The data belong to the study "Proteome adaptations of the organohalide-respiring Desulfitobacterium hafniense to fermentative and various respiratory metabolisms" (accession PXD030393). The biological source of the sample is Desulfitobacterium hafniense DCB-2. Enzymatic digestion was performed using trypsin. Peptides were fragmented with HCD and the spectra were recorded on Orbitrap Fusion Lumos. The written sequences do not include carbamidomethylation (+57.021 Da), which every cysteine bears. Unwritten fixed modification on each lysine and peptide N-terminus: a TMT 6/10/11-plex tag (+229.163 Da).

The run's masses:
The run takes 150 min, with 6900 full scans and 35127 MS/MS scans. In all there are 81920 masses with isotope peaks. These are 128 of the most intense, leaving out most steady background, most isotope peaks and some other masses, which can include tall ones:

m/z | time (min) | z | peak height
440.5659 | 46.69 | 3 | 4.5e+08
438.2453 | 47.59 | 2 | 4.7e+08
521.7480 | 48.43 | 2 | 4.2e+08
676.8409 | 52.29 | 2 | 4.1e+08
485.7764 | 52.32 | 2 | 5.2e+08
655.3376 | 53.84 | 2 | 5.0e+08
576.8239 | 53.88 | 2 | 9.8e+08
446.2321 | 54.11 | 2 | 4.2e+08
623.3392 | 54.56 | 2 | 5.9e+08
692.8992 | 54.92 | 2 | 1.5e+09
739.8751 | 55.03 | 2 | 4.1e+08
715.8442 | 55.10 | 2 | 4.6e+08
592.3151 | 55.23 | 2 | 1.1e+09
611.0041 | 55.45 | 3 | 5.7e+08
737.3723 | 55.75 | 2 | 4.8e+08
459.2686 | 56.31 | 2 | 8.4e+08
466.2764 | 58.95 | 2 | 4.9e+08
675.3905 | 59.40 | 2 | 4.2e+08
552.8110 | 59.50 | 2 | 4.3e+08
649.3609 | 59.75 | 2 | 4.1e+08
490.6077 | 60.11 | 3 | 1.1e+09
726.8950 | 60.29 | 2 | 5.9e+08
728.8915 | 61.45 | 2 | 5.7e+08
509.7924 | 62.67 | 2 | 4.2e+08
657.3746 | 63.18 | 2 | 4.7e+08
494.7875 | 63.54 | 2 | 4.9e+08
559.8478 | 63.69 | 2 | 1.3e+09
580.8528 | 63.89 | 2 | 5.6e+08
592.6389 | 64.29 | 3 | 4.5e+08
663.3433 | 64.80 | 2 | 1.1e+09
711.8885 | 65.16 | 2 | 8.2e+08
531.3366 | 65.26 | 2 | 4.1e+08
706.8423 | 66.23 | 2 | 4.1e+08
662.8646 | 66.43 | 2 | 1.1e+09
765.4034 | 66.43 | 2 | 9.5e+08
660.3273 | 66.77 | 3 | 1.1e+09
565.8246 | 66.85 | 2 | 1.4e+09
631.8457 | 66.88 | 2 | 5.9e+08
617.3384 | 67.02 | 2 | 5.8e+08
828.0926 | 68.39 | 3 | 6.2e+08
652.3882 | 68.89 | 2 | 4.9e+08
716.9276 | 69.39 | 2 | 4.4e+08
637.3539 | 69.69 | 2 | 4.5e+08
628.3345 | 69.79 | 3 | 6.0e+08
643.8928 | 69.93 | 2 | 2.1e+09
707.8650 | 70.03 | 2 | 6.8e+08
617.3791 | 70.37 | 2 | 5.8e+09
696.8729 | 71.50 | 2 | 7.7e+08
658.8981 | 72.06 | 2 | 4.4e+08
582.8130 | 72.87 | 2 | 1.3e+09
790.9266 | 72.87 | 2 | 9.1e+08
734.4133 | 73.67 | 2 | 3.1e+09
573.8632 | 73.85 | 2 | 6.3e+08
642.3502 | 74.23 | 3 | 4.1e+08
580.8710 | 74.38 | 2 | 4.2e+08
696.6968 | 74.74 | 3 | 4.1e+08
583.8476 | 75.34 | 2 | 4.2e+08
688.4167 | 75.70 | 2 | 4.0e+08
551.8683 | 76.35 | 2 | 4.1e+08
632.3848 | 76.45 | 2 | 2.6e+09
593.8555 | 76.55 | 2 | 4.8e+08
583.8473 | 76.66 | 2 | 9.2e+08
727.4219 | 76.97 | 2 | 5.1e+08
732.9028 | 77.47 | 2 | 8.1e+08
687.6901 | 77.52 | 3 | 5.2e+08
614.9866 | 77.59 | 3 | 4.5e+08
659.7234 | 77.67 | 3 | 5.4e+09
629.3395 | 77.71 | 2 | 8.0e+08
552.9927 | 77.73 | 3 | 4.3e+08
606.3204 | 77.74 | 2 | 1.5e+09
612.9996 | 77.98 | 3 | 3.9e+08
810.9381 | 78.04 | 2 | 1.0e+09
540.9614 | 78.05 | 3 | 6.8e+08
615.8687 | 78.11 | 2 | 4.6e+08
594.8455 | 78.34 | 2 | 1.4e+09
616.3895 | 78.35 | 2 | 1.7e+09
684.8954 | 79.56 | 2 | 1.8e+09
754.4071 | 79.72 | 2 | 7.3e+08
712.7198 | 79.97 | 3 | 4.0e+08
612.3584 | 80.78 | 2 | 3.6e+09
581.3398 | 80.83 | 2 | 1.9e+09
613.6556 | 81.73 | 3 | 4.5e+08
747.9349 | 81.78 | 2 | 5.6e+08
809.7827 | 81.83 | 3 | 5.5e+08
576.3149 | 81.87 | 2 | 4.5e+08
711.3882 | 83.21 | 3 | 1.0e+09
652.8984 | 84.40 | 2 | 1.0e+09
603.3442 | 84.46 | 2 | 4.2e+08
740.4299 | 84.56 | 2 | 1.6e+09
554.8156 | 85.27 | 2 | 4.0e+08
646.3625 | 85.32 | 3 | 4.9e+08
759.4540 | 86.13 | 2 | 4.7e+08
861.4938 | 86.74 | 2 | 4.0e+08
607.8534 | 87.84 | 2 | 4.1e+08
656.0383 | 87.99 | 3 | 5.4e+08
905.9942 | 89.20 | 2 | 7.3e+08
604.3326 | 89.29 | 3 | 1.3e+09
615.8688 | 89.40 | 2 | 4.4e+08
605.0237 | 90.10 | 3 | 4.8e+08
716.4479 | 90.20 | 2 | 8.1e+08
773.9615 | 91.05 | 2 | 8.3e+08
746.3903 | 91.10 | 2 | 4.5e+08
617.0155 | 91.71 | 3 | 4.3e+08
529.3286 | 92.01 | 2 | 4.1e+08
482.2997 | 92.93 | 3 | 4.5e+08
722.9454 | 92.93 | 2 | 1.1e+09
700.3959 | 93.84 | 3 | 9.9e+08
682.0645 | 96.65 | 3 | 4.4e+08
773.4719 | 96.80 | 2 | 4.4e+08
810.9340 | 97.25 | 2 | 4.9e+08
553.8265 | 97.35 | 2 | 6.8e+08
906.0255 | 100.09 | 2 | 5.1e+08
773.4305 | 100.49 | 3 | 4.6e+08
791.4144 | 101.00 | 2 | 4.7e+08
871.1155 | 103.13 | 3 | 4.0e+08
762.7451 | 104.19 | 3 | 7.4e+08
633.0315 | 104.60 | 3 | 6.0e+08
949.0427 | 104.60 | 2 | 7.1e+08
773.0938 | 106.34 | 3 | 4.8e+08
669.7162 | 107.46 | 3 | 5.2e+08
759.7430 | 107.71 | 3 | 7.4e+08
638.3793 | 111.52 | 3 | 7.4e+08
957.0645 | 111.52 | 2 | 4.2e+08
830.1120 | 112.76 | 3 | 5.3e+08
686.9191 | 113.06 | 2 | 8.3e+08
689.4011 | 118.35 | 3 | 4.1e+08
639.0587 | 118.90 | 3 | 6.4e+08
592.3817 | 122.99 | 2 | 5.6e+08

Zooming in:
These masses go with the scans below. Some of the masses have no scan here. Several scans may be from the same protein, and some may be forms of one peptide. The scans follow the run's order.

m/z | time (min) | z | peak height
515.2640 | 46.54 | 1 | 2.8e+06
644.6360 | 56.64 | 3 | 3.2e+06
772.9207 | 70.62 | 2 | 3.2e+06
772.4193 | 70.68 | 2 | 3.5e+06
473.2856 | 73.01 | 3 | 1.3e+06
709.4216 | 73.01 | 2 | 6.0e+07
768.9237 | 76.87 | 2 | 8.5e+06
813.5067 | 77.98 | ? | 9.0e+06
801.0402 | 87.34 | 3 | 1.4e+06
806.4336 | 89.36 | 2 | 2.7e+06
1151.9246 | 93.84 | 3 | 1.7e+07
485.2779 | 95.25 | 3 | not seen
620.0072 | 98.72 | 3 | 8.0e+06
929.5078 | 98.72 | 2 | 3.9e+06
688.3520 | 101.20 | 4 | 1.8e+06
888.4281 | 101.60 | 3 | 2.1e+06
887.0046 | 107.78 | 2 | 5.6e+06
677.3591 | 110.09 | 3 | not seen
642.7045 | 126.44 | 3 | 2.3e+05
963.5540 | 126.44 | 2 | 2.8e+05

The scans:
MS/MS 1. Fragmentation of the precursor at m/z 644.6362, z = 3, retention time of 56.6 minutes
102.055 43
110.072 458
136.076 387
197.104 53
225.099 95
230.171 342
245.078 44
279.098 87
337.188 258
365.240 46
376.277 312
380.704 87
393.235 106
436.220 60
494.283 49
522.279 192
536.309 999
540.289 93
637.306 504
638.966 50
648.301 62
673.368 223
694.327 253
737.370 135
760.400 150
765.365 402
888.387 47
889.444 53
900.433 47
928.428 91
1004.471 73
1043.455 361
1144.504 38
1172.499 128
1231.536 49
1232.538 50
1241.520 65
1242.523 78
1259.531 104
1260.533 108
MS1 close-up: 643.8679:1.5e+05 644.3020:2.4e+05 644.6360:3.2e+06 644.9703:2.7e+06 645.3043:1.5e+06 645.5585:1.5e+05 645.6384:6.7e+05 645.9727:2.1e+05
Fragment matches:
376.277: y1 +K
536.309: y2 +C
673.368: y3 +H
337.188: y3²⁺
760.400: y4 +S
380.704: y4²⁺
889.444: y5 +E
1004.471: y6 +D
648.301: y9²⁺ +GAY
393.235: b1 +Y
522.279: b2 +E
637.306: b3 +N(deam)
694.327: b4 +G
765.365: b5 +A
928.428: b6 +Y
1043.455: b7 +D
1172.499: b8 +E
1259.531: b9 +S
436.220: y5-H2O²⁺
1241.520: b9-H2O
365.240: a1
494.283: a2
737.370: a5
900.433: a6
1144.504: a8
1231.536: a9
638.966: p-NH3³⁺
197.104: int SH-CO
225.099: int SH
245.078: int EN(deam)
279.098: int YD
102.055: imm(E)
110.072: imm(H)
136.076: imm(Y)
230.171: whole tag
1232.538: a9 M+1
1242.523: b9-H2O M+1
1260.533: b9 M+1
Sequences that fit:
#1 YEN(deam)GAYDESHCK: 0.99
Source protein: PSP1 domain protein (Dhaf_0062, B8FY26)

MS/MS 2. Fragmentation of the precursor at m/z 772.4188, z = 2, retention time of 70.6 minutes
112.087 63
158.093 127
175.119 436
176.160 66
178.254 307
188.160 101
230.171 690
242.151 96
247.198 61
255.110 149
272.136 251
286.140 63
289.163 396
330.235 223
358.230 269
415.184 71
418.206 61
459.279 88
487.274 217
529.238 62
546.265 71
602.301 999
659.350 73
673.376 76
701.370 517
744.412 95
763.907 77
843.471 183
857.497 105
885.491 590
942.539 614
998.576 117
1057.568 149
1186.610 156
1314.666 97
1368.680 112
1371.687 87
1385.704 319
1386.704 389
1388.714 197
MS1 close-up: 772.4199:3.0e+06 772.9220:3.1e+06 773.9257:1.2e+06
Fragment matches:
175.119: y1 +R
289.163: y2 +N
418.206: y3 +E
546.265: y4 +Q
659.350: y5 +I
843.471: y7 +AL
942.539: y8 +V
1057.568: y9 +D
1186.610: y10 +E
358.230: b1 +Q
487.274: b2 +E
602.301: b3 +D
701.370: b4 +V
885.491: b6 +AL
998.576: b7 +I
158.093: y1-NH3
272.136: y2-NH3
529.238: y4-NH3
330.235: a1
459.279: a2
673.376: a4
857.497: a6
763.907: p-NH3²⁺
242.151: int IQ
286.140: int DVA
415.184: int EDVA
112.087: imm(R-NH3)
230.171: whole tag
Sequences that fit:
#1 QEDVALIQENR: 0.99
Source protein: DEAD/DEAH box helicase domain protein (Dhaf_3073, B8G035)

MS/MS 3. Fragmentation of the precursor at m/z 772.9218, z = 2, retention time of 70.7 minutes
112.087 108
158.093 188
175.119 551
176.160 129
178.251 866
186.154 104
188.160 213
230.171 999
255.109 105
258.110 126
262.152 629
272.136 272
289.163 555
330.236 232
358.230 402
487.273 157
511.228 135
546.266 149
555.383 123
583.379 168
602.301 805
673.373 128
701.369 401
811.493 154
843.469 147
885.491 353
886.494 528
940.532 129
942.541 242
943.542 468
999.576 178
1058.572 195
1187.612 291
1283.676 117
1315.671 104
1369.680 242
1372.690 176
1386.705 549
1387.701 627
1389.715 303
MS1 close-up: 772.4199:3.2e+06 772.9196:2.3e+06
Fragment matches:
175.119: y1 +R
289.163: y2 +N
546.266: y4 +QE
843.469: y7 +ALI
942.541: y8 +V
358.230: b1 +Q
487.273: b2 +E
602.301: b3 +D
701.369: b4 +V
885.491: b6 +AL
158.093: y1-NH3
272.136: y2-NH3
330.236: a1
673.373: a4
112.087: imm(R-NH3)
230.171: whole tag
886.494: b6 M+1
943.542: y8 M+1
Sequences that fit:
#1 QEDVALIQENR isolated at M+1: 0.99
Source protein: DEAD/DEAH box helicase domain protein (Dhaf_3073, B8G035)

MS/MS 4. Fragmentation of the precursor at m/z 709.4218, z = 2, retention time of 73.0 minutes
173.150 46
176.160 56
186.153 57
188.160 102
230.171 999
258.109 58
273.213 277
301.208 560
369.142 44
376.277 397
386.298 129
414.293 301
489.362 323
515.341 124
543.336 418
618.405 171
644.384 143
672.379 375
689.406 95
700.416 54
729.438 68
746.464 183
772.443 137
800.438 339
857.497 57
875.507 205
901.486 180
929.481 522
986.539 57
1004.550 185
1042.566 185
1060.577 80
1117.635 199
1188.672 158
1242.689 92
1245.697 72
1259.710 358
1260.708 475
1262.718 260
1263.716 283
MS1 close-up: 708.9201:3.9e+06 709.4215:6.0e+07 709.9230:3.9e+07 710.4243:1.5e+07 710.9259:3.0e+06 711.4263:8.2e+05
Fragment matches:
376.277: y1 +K
489.362: y2 +L
618.405: y3 +E
746.464: y4 +Q
875.507: y5 +E
1004.550: y6 +E
1117.635: y7 +L
301.208: b1 +A
414.293: b2 +L
543.336: b3 +E
672.379: b4 +E
800.438: b5 +Q
929.481: b6 +E
1042.566: b7 +L
729.438: y4-NH3
857.497: y5-H2O
986.539: y6-H2O
273.213: a1
386.298: a2
515.341: a3
644.384: a4
772.443: a5
901.486: a6
700.416: p-H2O²⁺
258.109: int EQ
230.171: whole tag
Sequences that fit:
#1 ALEEQELK: 0.99
Source protein: PSP1 domain protein (Dhaf_0062, B8FY26)

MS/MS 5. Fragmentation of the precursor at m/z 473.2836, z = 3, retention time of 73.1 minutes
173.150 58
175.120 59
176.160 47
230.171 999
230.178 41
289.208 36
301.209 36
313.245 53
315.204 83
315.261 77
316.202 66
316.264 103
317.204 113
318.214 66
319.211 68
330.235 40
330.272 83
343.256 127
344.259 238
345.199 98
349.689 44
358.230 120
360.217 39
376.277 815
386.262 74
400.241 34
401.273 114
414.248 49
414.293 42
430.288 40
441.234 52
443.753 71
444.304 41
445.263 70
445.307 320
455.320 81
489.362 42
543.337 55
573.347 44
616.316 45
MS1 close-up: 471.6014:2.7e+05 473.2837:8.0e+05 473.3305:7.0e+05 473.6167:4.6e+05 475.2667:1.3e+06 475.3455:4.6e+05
Same neutral mass as scan 4, in a different charge state and at about the same time. Shared peaks include that scan's b1, b2, b3, y1 and y2.
Fragment matches:
376.277: y1 +K
489.362: y2 +L
301.209: b1 +A
414.293: b2 +L
543.337: b3 +E
230.171: whole tag
Sequences that fit:
#1 ALEEQELK: 0.95
Source protein: PSP1 domain protein (Dhaf_0062, B8FY26)

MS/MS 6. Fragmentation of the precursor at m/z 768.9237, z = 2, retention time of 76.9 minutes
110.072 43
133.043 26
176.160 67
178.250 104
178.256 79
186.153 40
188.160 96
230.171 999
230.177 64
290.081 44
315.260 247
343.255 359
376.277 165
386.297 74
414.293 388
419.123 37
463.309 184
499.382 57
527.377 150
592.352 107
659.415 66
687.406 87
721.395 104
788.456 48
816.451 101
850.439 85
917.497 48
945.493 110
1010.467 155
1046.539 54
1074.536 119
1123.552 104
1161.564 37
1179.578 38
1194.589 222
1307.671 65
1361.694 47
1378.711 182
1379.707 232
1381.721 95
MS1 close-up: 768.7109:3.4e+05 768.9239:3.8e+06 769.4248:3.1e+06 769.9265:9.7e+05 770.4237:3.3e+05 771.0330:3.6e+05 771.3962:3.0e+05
Fragment matches:
376.277: y1 +K
463.309: y2 +S
592.352: y3 +E
721.395: y4 +E
850.439: y5 +E
1010.467: y6 +C
1123.552: y7 +L
1194.589: y8 +A
343.255: b1 +L
414.293: b2 +A
527.377: b3 +L
687.406: b4 +C
816.451: b5 +E
945.493: b6 +E
1074.536: b7 +E
1161.564: b8 +S
315.260: a1
386.297: a2
499.382: a3
659.415: a4
788.456: a5
917.497: a6
1046.539: a7
290.081: int CE
419.123: int CEE
133.043: imm(C(cam))
230.171: whole tag
Sequences that fit:
#1 LALCEEESK: 0.99
Source protein: DEAD/DEAH box helicase domain protein (Dhaf_3073, B8G035)

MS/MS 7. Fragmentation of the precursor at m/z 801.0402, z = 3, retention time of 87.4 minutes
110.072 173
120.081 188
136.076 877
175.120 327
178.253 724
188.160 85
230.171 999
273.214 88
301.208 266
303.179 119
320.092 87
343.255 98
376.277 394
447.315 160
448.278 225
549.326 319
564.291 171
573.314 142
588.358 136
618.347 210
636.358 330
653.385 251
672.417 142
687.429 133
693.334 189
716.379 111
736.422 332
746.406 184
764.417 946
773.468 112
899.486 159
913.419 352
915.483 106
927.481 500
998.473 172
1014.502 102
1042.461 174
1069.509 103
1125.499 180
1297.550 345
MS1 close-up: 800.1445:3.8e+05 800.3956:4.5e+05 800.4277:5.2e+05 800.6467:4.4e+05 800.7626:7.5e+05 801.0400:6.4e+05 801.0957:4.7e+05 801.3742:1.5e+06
Fragment matches:
175.120: y1 +R
303.179: y2 +Q
564.291: y4 +NF
693.334: y5 +E
913.419: y7 +GY
1042.461: y8 +E
301.208: b1 +A
448.278: b2 +F
549.326: b3 +T
636.358: b4 +S
764.417: b5 +Q
927.481: b6 +Y
1125.499: y9-CH4SO
1297.550: y11-CH4SO
618.347: b4-H2O
746.406: b5-H2O
273.214: a1
736.422: a5
899.486: a6
320.092: int GDM(ox)
120.081: imm(F)
136.076: imm(Y)
230.171: whole tag
Sequences that fit:
#1 AFTSQYIGDM(ox)EGYENFQR: 0.99
Source protein: Carbamoyltransferase (Dhaf_3636, B8FQW6)

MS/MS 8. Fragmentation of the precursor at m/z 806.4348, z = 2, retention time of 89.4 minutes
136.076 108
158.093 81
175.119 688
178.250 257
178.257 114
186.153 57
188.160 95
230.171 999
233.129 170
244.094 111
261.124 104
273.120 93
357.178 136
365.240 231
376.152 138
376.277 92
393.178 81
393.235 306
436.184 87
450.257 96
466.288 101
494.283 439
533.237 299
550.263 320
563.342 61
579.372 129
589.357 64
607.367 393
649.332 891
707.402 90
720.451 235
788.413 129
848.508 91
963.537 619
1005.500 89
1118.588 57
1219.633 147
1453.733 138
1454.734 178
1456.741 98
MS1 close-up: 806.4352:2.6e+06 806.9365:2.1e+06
Fragment matches:
175.119: y1 +R
550.263: y4 +PYD
649.332: y5 +V
1005.500: y8 +IQD
1118.588: y9 +I
1219.633: y10 +T
393.235: b1 +Y
494.283: b2 +T
607.367: b3 +I
720.451: b4 +I
848.508: b5 +Q
963.537: b6 +D
158.093: y1-NH3
273.120: y2-NH3
436.184: y3-NH3
533.237: y4-NH3
589.357: b3-H2O
365.240: a1
466.288: a2
579.372: a3
233.129: int PY-CO
244.094: int QD
261.124: int PY
357.178: int IQD
376.152: int PYD
136.076: imm(Y)
230.171: whole tag
Sequences that fit:
#1 YTIIQDVPYDR: 0.99
Source protein: Carbamoyltransferase (Dhaf_3636, B8FQW6)

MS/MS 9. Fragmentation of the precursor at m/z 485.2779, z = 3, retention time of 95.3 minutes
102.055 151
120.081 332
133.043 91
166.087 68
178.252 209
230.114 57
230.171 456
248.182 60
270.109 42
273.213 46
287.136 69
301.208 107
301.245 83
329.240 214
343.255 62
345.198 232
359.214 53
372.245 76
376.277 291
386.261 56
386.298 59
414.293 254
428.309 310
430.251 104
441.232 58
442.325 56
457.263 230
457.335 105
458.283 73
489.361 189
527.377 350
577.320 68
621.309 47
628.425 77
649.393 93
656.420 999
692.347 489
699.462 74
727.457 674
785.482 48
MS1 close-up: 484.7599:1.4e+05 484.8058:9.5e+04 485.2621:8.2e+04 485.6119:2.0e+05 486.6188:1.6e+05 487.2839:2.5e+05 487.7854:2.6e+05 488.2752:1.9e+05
Fragment matches:
376.277: y1 +K
489.361: y2 +L
649.393: y3 +C
359.214: b1 +E
430.251: b2 +A
577.320: b3 +F
692.347: b4 +D
102.055: imm(E)
120.081: imm(F)
133.043: imm(C(cam))
230.171: whole tag
Sequences that fit:
#1 EAFDICLK: 0.99
Source protein: PSP1 domain protein (Dhaf_0062, B8FY26)

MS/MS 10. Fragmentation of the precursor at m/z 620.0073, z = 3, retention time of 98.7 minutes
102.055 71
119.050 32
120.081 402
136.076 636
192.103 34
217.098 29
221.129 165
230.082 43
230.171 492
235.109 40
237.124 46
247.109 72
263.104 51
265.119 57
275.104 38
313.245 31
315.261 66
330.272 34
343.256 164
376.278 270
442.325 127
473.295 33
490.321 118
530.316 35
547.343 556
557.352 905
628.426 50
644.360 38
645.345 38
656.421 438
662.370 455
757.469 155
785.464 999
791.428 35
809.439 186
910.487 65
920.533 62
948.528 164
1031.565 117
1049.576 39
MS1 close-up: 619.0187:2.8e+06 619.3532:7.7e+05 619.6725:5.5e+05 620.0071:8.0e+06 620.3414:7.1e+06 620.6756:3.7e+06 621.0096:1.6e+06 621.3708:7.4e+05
Fragment matches:
376.278: y1 +K
490.321: y2 +N
547.343: y3 +G
662.370: y4 +D
809.439: y5 +F
910.487: y6 +T
343.256: b1 +L
442.325: b2 +V
557.352: b3 +D
656.421: b4 +V
785.464: b5 +E
948.528: b6 +Y
1049.576: b7 +T
473.295: y2-NH3
530.316: y3-NH3
644.360: y4-H2O
645.345: y4-NH3
791.428: y5-H2O
1031.565: b7-H2O
315.261: a1
628.426: a4
757.469: a5
920.533: a6
235.109: int FD-CO
237.124: int YT-CO
247.109: int YT-H2O
263.104: int FD
265.119: int YT
102.055: imm(E)
120.081: imm(F)
136.076: imm(Y)
230.171: whole tag
Sequences that fit:
#1 LVDVEYTFDGNK: 0.99
Source protein: PSP1 domain protein (Dhaf_0062, B8FY26)

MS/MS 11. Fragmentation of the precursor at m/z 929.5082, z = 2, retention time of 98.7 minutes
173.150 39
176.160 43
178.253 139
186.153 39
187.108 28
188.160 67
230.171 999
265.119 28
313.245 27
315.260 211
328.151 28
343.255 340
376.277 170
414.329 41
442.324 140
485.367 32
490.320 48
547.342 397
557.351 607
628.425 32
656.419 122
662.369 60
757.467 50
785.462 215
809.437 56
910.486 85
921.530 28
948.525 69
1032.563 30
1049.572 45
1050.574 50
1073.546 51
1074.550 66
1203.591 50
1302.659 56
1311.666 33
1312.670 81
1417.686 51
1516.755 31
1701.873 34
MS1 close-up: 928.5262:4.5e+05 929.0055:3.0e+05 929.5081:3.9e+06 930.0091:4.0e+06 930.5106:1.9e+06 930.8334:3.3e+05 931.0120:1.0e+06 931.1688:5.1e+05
Same neutral mass as scan 10, in a different charge state and at about the same time. Shared peaks include that scan's b6, b7, y1, y2, y3, y4, y5 and y6.
Fragment matches:
376.277: y1 +K
490.320: y2 +N
547.342: y3 +G
662.369: y4 +D
809.437: y5 +F
910.486: y6 +T
1073.546: y7 +Y
343.255: b1 +L
442.324: b2 +V
557.351: b3 +D
656.419: b4 +V
785.462: b5 +E
948.525: b6 +Y
1049.572: b7 +T
1311.666: b9 +FD
315.260: a1
414.329: a2
628.425: a4
757.467: a5
265.119: int YT
230.171: whole tag
1050.574: b7 M+1
1074.550: y7 M+1
Sequences that fit:
#1 LVDVEYTFDGNK: 0.99
Source protein: PSP1 domain protein (Dhaf_0062, B8FY26)

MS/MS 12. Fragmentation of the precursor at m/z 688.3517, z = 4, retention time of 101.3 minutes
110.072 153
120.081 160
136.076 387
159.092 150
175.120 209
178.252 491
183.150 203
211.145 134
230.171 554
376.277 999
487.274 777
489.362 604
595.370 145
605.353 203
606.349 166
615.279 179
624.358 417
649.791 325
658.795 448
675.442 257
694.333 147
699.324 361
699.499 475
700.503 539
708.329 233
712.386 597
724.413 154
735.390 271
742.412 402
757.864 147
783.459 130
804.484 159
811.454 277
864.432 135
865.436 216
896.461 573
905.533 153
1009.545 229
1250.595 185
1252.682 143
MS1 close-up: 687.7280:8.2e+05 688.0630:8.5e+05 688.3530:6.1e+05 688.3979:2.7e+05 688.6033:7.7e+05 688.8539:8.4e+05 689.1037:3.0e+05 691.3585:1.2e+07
Fragment matches:
175.120: y1 +R
595.370: y5
724.413: y6 +E
896.461: y8 +GD
1009.545: y9 +I
605.353: b3 +DIF
742.412: b4 +H
615.279: b8²⁺
658.795: b9²⁺ +S
708.329: b10²⁺ +V
757.864: b11²⁺ +V
649.791: b9-H2O²⁺
699.324: b10-H2O²⁺
110.072: imm(H)
120.081: imm(F)
230.171: whole tag
Sequences that fit:
#1 DIFHPCDDSVVQVIGDEAVLHR: 0.99
Source protein: Carbamoyltransferase (Dhaf_3636, B8FQW6)
Apparently also in the isolation window: AADPQVPSYTEWLK, charge 3, m/z 688.38; its peaks: y1 376.277, b3 487.274, y2 489.362, y3 675.442, b5 712.386, y4 804.484, b6 811.454, y5 905.533, y8 1252.682

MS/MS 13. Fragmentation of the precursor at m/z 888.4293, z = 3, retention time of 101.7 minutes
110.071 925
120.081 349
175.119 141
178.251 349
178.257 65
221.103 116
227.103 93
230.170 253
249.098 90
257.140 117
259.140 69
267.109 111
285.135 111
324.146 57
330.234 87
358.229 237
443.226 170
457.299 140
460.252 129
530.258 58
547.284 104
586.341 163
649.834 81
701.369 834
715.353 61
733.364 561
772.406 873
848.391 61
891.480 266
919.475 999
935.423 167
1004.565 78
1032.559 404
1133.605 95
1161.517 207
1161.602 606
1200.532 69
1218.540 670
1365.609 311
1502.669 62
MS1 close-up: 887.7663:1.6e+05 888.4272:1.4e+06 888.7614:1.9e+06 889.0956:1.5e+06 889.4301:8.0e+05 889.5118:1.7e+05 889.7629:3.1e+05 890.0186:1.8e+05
Fragment matches:
175.119: y1 +R
460.252: y4 +PST
547.284: y5 +S
733.364: y6 +W
848.391: y7 +D
935.423: y8 +S
1161.517: y10 +PE
1218.540: y11 +G
1365.609: y12 +F
1502.669: y13 +H
358.229: b1 +Q
457.299: b2 +V
586.341: b3 +E
701.369: b4 +D
772.406: b5 +A
919.475: b6 +F
1032.559: b7 +L
1161.602: b8 +E
649.834: b9²⁺ +H
259.140: y2-NH3
443.226: y4-NH3
530.258: y5-NH3
715.353: y6-H2O
1200.532: y11-H2O
330.234: a1
891.480: a6
1004.565: a7
1133.605: a8
227.103: int PE
249.098: int EH-H2O
257.140: int HF-CO
267.109: int EH
285.135: int HF
110.071: imm(H)
120.081: imm(F)
230.170: whole tag
Sequences that fit:
#1 QVEDAFLEHFGPESDWSPSTR: 0.99
Source protein: DEAD/DEAH box helicase domain protein (Dhaf_3073, B8G035)

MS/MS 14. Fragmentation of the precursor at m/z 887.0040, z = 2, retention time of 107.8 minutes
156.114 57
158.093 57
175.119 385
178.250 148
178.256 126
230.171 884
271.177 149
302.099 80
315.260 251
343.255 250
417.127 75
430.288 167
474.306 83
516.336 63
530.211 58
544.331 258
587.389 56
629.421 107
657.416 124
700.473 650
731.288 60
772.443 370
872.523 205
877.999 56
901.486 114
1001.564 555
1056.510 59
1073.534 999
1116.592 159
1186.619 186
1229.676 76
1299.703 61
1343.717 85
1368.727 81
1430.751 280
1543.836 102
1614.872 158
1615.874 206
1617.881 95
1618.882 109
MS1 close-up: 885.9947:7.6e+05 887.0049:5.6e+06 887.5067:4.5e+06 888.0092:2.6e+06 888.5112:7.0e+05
Fragment matches:
175.119: y1 +R
474.306: y4 +SVI
587.389: y5 +I
700.473: y6 +I
872.523: y8 +GD
1001.564: y9 +E
1116.592: y10 +D
1229.676: y11 +L
1343.717: y12 +N
1430.751: y13 +S
343.255: b1 +L
430.288: b2 +S
544.331: b3 +N
657.416: b4 +L
772.443: b5 +D
901.486: b6 +E
1073.534: b8 +GD
1186.619: b9 +I
1299.703: b10 +I
158.093: y1-NH3
271.177: y2-NH3
1056.510: b8-NH3
1368.727: b11-H2O
315.260: a1
516.336: a3
629.421: a4
877.999: p-H2O²⁺
302.099: int DEG
417.127: int DEGD
230.171: whole tag
Sequences that fit:
#1 LSNLDEGDIISVIR: 0.99
Source protein: DEAD/DEAH box helicase domain protein (Dhaf_3073, B8G035)

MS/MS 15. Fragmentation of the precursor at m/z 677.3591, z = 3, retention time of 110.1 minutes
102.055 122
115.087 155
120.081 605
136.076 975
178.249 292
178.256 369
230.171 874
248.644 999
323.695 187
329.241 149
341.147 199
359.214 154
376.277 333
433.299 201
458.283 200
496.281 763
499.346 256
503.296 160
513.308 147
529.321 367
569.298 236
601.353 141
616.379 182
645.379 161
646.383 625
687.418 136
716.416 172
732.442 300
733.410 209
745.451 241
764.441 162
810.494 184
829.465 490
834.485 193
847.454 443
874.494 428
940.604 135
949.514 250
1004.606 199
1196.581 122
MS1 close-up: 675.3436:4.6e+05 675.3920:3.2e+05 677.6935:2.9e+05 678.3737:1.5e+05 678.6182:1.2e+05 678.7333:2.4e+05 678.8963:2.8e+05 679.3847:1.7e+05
Fragment matches:
503.296: y4
616.379: y5 +I
687.418: y6 +A
834.485: y7 +F
949.514: y8 +D
359.214: b1 +E
458.283: b2 +V
529.321: b3 +A
733.410: b5 +FG
847.454: b6 +N
1196.581: b9 +YAD
102.055: imm(E)
120.081: imm(F)
136.076: imm(Y)
230.171: whole tag
Sequences that fit:
#1 EVAFGNYADFAILQSR: 0.99
Source protein: Carbamoyltransferase (Dhaf_3636, B8FQW6)

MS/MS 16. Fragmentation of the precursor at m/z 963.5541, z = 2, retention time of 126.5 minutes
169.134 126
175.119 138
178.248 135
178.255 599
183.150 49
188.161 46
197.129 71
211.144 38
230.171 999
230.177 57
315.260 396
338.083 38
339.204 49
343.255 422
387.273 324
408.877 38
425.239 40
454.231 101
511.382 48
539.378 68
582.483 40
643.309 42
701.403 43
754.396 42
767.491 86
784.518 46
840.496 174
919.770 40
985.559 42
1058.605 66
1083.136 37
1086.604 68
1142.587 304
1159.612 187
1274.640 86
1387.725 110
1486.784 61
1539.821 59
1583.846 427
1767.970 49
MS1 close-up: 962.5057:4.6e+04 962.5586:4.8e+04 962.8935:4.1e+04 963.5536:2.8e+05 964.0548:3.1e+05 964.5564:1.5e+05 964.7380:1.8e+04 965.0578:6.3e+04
Fragment matches:
175.119: y1 +R
387.273: y3 +LV
840.496: y7
1159.612: y9 +W(diox)T
1274.640: y10 +D
1387.725: y11 +L
1486.784: y12 +V
1583.846: y13 +P
343.255: b1 +L
539.378: b3 +PV
767.491: b5 +LD
985.559: b6 +W(diox)
1086.604: b7 +T
1539.821: b11
1142.587: y9-NH3
315.260: a1
511.382: a3
1058.605: a7
169.134: int PV-CO
183.150: int PL-CO
197.129: int PV
211.144: int PL
339.204: int PLQ
425.239: int PVLD
454.231: int PLQD
643.309: int PVLDW(diox)
230.171: whole tag
Sequences that fit:
#1 LPVLDW(diox)TPLQDLVR: 0.90
Source protein: DEAD/DEAH box helicase domain protein (Dhaf_3073, B8G035)

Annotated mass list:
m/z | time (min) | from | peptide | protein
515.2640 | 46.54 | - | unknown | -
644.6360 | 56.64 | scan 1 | YEN(deam)GAYDESHCK | PSP1 domain protein (B8FY26)
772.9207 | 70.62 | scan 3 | QEDVALIQENR isolated at M+1 | DEAD/DEAH box helicase domain protein (B8G035)
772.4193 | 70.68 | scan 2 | QEDVALIQENR | DEAD/DEAH box helicase domain protein (B8G035)
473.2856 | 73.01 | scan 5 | ALEEQELK | PSP1 domain protein (B8FY26)
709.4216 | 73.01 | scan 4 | ALEEQELK | PSP1 domain protein (B8FY26)
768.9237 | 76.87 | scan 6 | LALCEEESK | DEAD/DEAH box helicase domain protein (B8G035)
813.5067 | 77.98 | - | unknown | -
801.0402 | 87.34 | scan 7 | AFTSQYIGDM(ox)EGYENFQR | Carbamoyltransferase (B8FQW6)
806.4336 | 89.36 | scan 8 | YTIIQDVPYDR | Carbamoyltransferase (B8FQW6)
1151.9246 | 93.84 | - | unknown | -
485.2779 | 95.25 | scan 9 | EAFDICLK | PSP1 domain protein (B8FY26)
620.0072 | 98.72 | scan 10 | LVDVEYTFDGNK | PSP1 domain protein (B8FY26)
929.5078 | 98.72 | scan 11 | LVDVEYTFDGNK | PSP1 domain protein (B8FY26)
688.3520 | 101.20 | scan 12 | DIFHPCDDSVVQVIGDEAVLHR | Carbamoyltransferase (B8FQW6)
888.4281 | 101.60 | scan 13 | QVEDAFLEHFGPESDWSPSTR | DEAD/DEAH box helicase domain protein (B8G035)
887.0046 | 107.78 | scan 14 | LSNLDEGDIISVIR | DEAD/DEAH box helicase domain protein (B8G035)
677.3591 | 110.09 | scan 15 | EVAFGNYADFAILQSR | Carbamoyltransferase (B8FQW6)
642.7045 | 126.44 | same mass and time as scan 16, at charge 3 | LPVLDW(diox)TPLQDLVR | DEAD/DEAH box helicase domain protein (B8G035)
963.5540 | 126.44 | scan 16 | LPVLDW(diox)TPLQDLVR | DEAD/DEAH box helicase domain protein (B8G035)

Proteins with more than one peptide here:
- Scans 1, 4, 5, 9, 10 and 11: 4 peptides of PSP1 domain protein (Dhaf_0062, B8FY26). These scans cover residues 84-91, 102-113, 207-218 and 243-250 of its 282 residues.
- Scans 2, 3, 6, 13, 14 and 16: 5 peptides of DEAD/DEAH box helicase domain protein (Dhaf_3073, B8G035). These scans cover residues 186-196, 287-307, 552-560, 661-674 and 710-723 of its 762 residues.
- Scans 7, 8, 12 and 15: 4 peptides of Carbamoyltransferase (Dhaf_3636, B8FQW6). These scans cover residues 75-90, 135-145, 355-376 and 415-432 of its 758 residues.